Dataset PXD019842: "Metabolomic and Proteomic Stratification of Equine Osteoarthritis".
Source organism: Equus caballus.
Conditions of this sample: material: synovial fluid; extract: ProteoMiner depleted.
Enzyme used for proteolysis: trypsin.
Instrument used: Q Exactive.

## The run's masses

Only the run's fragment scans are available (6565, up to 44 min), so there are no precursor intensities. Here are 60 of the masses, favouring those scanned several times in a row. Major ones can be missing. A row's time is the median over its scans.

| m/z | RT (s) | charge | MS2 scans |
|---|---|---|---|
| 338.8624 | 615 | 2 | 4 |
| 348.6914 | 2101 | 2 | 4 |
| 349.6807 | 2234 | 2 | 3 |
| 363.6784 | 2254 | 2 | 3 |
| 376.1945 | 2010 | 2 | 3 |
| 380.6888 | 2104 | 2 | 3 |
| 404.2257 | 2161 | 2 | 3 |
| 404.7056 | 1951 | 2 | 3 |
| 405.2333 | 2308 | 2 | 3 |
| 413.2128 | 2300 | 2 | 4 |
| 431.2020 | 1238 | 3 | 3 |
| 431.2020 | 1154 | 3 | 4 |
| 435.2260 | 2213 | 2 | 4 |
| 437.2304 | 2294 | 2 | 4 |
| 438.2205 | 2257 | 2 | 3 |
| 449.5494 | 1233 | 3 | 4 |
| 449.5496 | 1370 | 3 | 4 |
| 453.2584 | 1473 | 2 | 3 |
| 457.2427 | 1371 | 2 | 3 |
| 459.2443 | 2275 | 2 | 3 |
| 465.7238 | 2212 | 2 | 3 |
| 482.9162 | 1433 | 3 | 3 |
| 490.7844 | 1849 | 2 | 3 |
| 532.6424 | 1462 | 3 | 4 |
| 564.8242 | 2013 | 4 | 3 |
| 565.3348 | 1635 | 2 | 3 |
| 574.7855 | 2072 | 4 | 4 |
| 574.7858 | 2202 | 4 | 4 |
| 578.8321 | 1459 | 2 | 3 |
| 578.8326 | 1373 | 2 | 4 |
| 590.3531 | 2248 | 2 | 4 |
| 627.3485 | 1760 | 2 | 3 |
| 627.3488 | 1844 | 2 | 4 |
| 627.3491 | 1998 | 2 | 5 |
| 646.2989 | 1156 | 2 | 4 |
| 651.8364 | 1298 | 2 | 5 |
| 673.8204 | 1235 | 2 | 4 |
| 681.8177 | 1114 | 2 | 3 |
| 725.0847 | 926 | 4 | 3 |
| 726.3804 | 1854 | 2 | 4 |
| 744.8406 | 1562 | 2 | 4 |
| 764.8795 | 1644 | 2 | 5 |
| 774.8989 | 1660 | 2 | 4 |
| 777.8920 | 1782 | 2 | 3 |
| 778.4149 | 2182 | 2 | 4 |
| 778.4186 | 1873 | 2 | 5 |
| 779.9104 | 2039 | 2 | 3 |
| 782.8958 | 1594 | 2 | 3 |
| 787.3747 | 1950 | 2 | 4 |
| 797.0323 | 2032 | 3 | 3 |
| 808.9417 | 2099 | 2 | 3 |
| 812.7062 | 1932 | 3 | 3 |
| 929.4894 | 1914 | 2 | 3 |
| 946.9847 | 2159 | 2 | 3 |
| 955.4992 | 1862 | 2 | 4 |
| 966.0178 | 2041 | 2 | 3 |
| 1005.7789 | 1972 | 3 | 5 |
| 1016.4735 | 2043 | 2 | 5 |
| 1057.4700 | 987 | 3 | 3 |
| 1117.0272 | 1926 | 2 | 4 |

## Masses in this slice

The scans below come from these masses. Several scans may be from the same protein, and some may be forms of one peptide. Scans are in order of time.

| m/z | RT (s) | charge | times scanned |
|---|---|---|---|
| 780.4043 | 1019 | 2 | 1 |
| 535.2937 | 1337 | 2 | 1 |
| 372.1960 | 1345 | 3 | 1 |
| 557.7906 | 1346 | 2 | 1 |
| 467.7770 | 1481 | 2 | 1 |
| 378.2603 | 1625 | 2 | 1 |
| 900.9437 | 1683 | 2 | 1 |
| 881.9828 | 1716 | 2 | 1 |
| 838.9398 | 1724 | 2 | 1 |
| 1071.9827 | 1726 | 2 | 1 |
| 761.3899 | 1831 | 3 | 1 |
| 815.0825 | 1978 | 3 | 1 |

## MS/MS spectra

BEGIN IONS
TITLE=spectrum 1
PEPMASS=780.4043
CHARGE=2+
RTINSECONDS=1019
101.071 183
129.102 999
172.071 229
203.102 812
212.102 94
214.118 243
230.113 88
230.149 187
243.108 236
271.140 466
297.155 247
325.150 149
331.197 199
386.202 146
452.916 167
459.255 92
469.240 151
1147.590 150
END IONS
Explained peaks:
203.102 y2 +PS
331.197 y3 +K
1147.590 y11
214.118 b2 +VN
271.140 b3 +G
325.150 b4-NH3
172.071 int. NG
212.102 int. TQ-H2O
230.113 int. TQ
230.149 int. TK
243.108 int. NGA
386.202 int. TQGV
459.255 int. QTTK
101.071 imm. Q
Plausible peptides:
* VNGAATTQGVQTTKPS - 90%

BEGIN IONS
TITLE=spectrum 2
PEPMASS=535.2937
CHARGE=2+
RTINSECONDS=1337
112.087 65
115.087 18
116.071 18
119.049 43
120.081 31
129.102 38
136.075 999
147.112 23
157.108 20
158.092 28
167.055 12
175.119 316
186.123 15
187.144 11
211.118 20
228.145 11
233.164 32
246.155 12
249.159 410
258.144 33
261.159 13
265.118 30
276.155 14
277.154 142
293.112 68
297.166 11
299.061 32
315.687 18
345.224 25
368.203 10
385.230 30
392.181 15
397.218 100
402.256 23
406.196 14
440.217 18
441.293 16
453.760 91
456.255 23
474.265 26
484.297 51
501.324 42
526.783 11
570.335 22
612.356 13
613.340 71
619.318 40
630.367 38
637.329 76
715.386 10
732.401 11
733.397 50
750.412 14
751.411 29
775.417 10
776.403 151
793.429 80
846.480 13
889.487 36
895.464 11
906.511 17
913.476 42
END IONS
Explained peaks:
175.119 y1 +R
402.256 y3 +AR
501.324 y4 +V
630.367 y5 +E
315.687 y5 2+
793.429 y6 +Y
397.218 y6 2+
906.511 y7 +L
453.760 y7 2+
277.154 b2 +YL
440.217 b3 +Y
895.464 b7
157.108 y1-H2O
158.092 y1-NH3
385.230 y3-NH3
484.297 y4-NH3
612.356 y5-H2O
613.340 y5-NH3
775.417 y6-H2O
776.403 y6-NH3
889.487 y7-NH3
249.159 a2
526.783 p-NH3 2+
228.145 int. AR
265.118 int. YE-CO
293.112 int. YE
392.181 int. YEV
406.196 int. LYE
456.255 int. EVAR
112.087 imm. R-NH3
136.075 imm. Y
Plausible peptides:
* YLYEVARR - 99%

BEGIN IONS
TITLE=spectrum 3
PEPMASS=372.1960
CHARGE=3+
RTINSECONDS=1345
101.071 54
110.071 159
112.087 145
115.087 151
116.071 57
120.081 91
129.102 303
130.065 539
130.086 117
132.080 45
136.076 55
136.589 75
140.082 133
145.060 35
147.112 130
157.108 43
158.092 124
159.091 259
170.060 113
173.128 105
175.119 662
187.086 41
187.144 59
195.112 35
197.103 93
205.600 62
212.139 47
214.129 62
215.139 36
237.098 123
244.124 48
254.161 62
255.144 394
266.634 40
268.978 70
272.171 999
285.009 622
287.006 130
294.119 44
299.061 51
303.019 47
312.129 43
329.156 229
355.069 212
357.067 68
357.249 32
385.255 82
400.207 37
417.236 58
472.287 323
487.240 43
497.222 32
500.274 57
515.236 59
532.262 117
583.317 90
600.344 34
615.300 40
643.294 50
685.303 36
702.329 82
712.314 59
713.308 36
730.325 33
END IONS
Explained peaks:
175.119 y1 +R
272.171 y2 +P
136.589 y2 2+
385.255 y3 +I
472.287 y4 +S
600.344 y5 +Q
500.274 y8 2+ +GRW
329.156 b3 +DGR
515.236 b4 +W
643.294 b5 +Q
730.325 b6 +S
157.108 y1-H2O
158.092 y1-NH3
254.161 y2-H2O
255.144 y2-NH3
583.317 y5-NH3
312.129 b3-NH3
497.222 b4-H2O
712.314 b6-H2O
145.060 a2
487.240 a4
615.300 a5
702.329 a6
214.129 int. GR
400.207 int. GRW
101.071 imm. Q
112.087 imm. R-NH3
159.091 imm. W
Plausible peptides:
* DGRWQSIPR - 99%

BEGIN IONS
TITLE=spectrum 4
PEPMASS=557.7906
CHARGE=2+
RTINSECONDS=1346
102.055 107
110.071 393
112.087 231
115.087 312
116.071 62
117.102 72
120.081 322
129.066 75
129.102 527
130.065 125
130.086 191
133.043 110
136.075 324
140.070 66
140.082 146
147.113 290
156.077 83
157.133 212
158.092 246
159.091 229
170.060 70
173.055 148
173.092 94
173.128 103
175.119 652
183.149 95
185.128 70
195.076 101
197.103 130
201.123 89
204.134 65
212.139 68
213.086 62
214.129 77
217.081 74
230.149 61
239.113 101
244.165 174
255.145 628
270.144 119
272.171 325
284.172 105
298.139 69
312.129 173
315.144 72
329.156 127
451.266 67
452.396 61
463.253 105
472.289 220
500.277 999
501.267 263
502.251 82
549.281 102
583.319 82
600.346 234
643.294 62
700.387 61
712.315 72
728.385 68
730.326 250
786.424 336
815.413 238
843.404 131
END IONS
The same neutral mass as scan 3, at another charge and at about the same time. Recurring here: scan 3's b3, b5, b6, y1, y2, y4, y5 and y8 2+.
Explained peaks:
175.119 y1 +R
272.171 y2 +P
472.289 y4 +SI
600.346 y5 +Q
786.424 y6 +W
500.277 y8 2+ +GR
173.055 b2 +DG
329.156 b3 +R
643.294 b5 +WQ
730.326 b6 +S
843.404 b7 +I
158.092 y1-NH3
255.145 y2-NH3
583.319 y5-NH3
463.253 y7-NH3 2+
312.129 b3-NH3
712.315 b6-H2O
815.413 a7
549.281 p-NH3 2+
173.128 int. SI-CO
201.123 int. SI
214.129 int. GR
315.144 int. WQ
112.087 imm. R-NH3
159.091 imm. W
Plausible peptides:
* DGRWQSIPR - 99%

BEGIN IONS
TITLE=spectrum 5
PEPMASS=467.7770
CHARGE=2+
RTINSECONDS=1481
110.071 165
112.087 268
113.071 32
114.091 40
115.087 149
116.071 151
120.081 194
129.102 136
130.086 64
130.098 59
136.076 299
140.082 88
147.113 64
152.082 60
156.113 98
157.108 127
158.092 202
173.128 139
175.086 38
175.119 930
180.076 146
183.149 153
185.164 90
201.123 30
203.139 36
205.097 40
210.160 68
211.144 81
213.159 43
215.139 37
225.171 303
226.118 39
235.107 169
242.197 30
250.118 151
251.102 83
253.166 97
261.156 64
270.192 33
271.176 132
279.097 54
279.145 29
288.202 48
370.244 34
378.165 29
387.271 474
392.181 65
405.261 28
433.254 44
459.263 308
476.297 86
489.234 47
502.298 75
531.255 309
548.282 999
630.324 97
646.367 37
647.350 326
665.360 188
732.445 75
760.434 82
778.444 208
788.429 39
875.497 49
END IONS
Explained peaks:
175.119 y1 +R
288.202 y2 +I
387.271 y3 +V
502.298 y4 +D
665.360 y5 +Y
778.444 y6 +L
270.192 b2 +RL
433.254 b3 +Y
548.282 b4 +D
647.350 b5 +V
760.434 b6 +I
157.108 y1-H2O
158.092 y1-NH3
271.176 y2-NH3
370.244 y3-NH3
253.166 b2-NH3
531.255 b4-NH3
630.324 b5-NH3
242.197 a2
405.261 a3
459.263 p-NH3 2+
185.164 int. VI-CO
213.159 int. VI
251.102 int. YD-CO
279.097 int. YD
378.165 int. YDV
392.181 int. LYD
112.087 imm. R-NH3
136.076 imm. Y
Plausible peptides:
* RLYDVIR - 99%

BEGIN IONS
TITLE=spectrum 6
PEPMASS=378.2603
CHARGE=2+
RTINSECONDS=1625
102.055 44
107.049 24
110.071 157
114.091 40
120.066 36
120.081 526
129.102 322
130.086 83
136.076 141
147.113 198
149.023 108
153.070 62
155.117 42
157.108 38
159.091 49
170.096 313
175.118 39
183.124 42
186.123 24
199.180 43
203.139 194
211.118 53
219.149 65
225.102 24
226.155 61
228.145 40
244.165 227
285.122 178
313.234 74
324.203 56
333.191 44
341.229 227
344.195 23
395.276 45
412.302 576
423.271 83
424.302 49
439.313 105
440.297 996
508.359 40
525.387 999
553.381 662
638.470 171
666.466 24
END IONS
Explained peaks:
203.139 y2 +LA
228.145 b2 +RA
341.229 b3 +L
440.297 b4 +V
553.381 b5 +I
666.466 b6 +L
211.118 b2-NH3
324.203 b3-NH3
423.271 b4-NH3
313.234 a3
412.302 a4
525.387 a5
638.470 a6
Plausible peptides:
* RALVILA - 95%

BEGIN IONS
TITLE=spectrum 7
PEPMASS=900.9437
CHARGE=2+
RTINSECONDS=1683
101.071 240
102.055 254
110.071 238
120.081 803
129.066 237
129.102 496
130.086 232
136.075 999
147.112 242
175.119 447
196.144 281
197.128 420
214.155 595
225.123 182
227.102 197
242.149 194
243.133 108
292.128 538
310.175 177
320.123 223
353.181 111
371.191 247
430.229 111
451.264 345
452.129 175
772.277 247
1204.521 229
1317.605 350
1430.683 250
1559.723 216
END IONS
Explained peaks:
147.112 y1 +K
310.175 y2 +Y
1204.521 y10
1317.605 y11 +L
1430.683 y12 +I
1559.723 y13 +E
242.149 b2 +QI
371.191 b3 +E
129.102 y1-H2O
130.086 y1-NH3
225.123 b2-NH3
353.181 b3-H2O
101.071 a1
214.155 a2
243.133 int. IE
102.055 imm. E
136.075 imm. Y
Plausible peptides:
* QIEILSGSWPEQTYK with a sodium ion in place of a proton (+21.982 Da) (unlocalised) - 40%

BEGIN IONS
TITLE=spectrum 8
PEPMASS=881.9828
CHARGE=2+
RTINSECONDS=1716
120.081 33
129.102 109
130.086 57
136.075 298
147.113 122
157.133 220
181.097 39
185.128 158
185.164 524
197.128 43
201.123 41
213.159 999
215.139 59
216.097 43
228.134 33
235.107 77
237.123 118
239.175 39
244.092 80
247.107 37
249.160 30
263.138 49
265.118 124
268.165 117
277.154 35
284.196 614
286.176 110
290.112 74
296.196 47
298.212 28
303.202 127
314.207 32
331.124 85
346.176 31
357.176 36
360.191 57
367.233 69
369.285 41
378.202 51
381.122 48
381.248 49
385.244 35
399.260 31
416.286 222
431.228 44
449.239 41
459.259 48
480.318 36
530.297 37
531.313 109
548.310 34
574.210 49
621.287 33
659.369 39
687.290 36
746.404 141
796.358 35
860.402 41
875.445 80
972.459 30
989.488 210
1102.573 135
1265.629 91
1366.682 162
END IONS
Explained peaks:
147.113 y1 +K
303.202 y3 +GV
416.286 y4 +L
531.313 y5 +D
659.369 y6 +Q
746.404 y7 +S
875.445 y8 +E
989.488 y9 +N
1102.573 y10 +L
1265.629 y11 +Y
1366.682 y12 +T
213.159 b2 +VL
284.196 b3 +A
129.102 y1-H2O
130.086 y1-NH3
286.176 y3-NH3
399.260 y4-NH3
972.459 y9-NH3
480.318 b5-H2O
185.164 a2
157.133 int. LA-CO
185.128 int. LA
197.128 int. IT-H2O
215.139 int. IT
216.097 int. SQ
228.134 int. LN
237.123 int. TY-CO
244.092 int. NE
247.107 int. TY-H2O
249.160 int. YL-CO
265.118 int. TY
277.154 int. YL
298.212 int. LAI
331.124 int. NES
357.176 int. LNE
360.191 int. ITY-H2O
378.202 int. ITY
449.239 int. AITY
136.075 imm. Y
Plausible peptides:
* VLAITYLNESQDLGVK - 75%

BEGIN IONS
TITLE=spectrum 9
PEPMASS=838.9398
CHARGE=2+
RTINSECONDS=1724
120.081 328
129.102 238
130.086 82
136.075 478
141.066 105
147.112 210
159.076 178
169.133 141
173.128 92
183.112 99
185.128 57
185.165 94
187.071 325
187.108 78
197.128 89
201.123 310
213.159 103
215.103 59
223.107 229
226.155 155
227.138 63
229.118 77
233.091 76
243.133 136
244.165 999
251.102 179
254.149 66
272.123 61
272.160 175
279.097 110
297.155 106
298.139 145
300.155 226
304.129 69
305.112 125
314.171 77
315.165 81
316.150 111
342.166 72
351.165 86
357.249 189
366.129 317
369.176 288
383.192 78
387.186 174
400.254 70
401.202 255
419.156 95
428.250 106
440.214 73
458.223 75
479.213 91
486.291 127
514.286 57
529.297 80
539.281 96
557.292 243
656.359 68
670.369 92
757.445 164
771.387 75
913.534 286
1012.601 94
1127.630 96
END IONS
Explained peaks:
147.112 y1 +K
244.165 y2 +P
357.249 y3 +I
486.291 y4 +E
757.445 y7 +SAL
913.534 y9 +GV
1012.601 y10 +V
1127.630 y11 +D
187.071 b2 +AD
300.155 b3 +L
387.186 b4 +S
129.102 y1-H2O
130.086 y1-NH3
226.155 y2-H2O
227.138 y2-NH3
369.176 b4-H2O
159.076 a2
272.160 a3
173.128 int. LS-CO
183.112 int. LS-H2O
185.128 int. AL
187.108 int. VS
201.123 int. LS
215.103 int. DV
223.107 int. SY-CO
229.118 int. DL
233.091 int. SY-H2O
243.133 int. LE
251.102 int. SY
272.123 int. DVG
279.097 int. YD
298.139 int. DLS-H2O
314.171 int. ALE
315.165 int. GVSA
316.150 int. DLS
366.129 int. SYD
401.202 int. SALE
479.213 int. DLSY
136.075 imm. Y
Plausible peptides:
* ADLSYDVGVSALEIPK - 99%

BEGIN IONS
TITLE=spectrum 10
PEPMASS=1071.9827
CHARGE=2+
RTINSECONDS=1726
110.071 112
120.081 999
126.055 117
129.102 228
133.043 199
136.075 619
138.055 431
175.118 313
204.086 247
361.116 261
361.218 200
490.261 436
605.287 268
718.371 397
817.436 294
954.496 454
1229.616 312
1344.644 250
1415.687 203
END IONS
Explained peaks:
175.118 y1 +R
361.218 y3 +VS
490.261 y4 +E
605.287 y5 +D
718.371 y6 +L
817.436 y7 +V
954.496 y8 +H
1229.616 y10 +QF
1344.644 y11 +D
1415.687 y12 +A
361.116 int. C[+57.0215]EA
110.071 imm. H
120.081 imm. F
133.043 imm. C(cam)
136.075 imm. Y
Plausible peptides:
* YGFC[+57.0215]EAADQFHVLDEVSR - 99%

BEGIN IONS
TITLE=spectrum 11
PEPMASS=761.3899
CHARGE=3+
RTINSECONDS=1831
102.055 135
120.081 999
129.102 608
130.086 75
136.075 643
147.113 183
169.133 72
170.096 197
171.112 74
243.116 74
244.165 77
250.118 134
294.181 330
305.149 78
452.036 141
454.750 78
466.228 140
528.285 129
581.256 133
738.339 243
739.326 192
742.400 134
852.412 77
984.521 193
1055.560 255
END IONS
Explained peaks:
147.113 y1 +K
294.181 y2 +F
466.228 y4 +GD
738.339 y7 +SAN
742.400 b6
984.521 b8 +LE
1055.560 b9 +A
528.285 b9 2+
129.102 y1-H2O
130.086 y1-NH3
171.112 int. AV
102.055 imm. E
120.081 imm. F
136.075 imm. Y
Plausible peptides:
* FPNRLNLEAVNYLSANGDFK - 90%

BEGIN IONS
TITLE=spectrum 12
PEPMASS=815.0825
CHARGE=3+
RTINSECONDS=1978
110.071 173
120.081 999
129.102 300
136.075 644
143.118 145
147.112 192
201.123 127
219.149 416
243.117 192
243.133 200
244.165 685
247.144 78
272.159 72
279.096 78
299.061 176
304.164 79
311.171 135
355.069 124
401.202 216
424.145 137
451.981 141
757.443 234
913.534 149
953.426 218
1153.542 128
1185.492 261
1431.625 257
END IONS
Relative to scan 9, this peptide measures about 766.36 Da heavier. Recurring here: scan 9's y1, y2, y7 and y9. Shifted by that mass: that scan's b2 to 953.426 (b8 here), b4 to 1153.542 (b10 here).
Explained peaks:
147.112 y1 +K
244.165 y2 +P
757.443 y7
913.534 y9 +GV
247.144 b2 +VF
304.164 b3 +G
953.426 b8
1153.542 b10 +LS
1431.625 b12 +YD
129.102 y1-H2O
219.149 a2
201.123 int. LS
243.133 int. LE
272.159 int. SAL
279.096 int. YD
401.202 int. SALE
120.081 imm. F
136.075 imm. Y
Plausible peptides:
* VFGFC[+57.0215]RADLSYDVGVSALEIPK - 90%

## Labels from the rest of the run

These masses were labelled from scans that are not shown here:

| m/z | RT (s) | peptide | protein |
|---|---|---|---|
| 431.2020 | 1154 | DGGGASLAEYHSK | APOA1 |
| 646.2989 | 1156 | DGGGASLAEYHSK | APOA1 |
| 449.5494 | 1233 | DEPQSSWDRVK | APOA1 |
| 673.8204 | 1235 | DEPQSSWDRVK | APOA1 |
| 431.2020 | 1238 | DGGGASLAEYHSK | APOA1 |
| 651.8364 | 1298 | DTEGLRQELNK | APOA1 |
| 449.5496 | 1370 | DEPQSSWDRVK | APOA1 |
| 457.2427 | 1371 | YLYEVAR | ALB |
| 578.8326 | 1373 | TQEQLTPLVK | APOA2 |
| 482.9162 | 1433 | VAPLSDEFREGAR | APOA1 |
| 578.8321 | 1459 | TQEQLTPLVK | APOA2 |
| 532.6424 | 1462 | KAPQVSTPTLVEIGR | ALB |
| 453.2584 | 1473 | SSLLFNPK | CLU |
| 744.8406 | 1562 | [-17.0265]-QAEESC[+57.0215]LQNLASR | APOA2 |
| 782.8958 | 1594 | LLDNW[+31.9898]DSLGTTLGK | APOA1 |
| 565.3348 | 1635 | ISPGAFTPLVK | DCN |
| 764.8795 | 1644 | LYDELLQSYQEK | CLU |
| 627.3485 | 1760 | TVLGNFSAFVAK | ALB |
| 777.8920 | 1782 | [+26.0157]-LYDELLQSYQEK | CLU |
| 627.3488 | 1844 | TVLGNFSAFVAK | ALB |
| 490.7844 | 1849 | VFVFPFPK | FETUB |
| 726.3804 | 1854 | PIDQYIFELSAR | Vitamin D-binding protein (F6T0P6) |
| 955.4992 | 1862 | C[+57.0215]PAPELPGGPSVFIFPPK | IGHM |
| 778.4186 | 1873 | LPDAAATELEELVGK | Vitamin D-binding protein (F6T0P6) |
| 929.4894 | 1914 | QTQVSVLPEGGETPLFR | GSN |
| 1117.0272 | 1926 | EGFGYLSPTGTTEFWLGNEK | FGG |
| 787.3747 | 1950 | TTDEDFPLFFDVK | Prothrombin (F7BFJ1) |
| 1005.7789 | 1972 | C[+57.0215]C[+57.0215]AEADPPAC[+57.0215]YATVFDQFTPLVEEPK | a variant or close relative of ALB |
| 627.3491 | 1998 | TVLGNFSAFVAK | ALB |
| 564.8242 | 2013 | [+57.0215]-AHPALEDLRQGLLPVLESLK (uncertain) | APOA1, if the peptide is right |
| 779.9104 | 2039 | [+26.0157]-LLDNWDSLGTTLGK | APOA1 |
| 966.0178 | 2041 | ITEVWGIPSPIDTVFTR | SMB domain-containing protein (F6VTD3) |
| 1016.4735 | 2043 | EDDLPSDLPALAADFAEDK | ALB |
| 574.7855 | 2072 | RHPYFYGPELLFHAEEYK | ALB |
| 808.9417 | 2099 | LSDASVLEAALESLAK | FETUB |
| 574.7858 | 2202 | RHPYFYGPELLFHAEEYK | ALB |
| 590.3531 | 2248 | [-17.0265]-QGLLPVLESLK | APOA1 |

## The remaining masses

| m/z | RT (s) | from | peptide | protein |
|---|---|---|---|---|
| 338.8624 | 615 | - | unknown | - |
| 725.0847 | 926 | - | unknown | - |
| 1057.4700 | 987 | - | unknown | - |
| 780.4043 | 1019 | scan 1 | VNGAATTQGVQTTKPS | IGL |
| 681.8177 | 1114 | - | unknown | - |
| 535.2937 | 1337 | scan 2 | YLYEVARR | ALB |
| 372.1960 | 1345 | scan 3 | DGRWQSIPR | CFH |
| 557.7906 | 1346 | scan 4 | DGRWQSIPR | CFH |
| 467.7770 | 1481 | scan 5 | RLYDVIR | Complement factor D (A0A3Q2LBP6) |
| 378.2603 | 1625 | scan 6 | RALVILA | PARK7 |
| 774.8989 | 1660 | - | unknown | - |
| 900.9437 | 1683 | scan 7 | QIEILSGSWPEQTYK with a sodium ion in place of a proton (+21.982 Da) (unlocalised) (only a guess) | CFH, if the peptide is right |
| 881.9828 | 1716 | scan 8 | VLAITYLNESQDLGVK (uncertain) | - |
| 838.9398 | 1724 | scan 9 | ADLSYDVGVSALEIPK | hrg |
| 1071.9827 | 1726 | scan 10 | YGFC[+57.0215]EAADQFHVLDEVSR | C8G |
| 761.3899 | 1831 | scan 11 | FPNRLNLEAVNYLSANGDFK | Galectin (A0A9L0RP68) |
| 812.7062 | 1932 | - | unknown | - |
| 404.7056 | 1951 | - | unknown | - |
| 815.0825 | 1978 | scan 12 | VFGFC[+57.0215]RADLSYDVGVSALEIPK | hrg |
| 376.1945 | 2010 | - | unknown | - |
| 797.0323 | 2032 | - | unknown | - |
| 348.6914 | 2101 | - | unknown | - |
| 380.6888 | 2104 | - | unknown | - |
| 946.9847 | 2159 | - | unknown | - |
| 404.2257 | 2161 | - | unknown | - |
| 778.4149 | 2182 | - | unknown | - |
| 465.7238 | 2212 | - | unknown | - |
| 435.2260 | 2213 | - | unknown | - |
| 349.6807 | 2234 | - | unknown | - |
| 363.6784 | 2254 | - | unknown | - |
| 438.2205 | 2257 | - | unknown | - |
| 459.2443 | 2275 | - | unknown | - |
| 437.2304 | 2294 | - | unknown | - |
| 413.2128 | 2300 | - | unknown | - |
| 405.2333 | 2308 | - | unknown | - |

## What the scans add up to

- Scans 9 and 12: 2 peptides of Histidine-rich glycoprotein (hrg, A0A915VF08). These scans cover residues 217-238 of its 509 residues.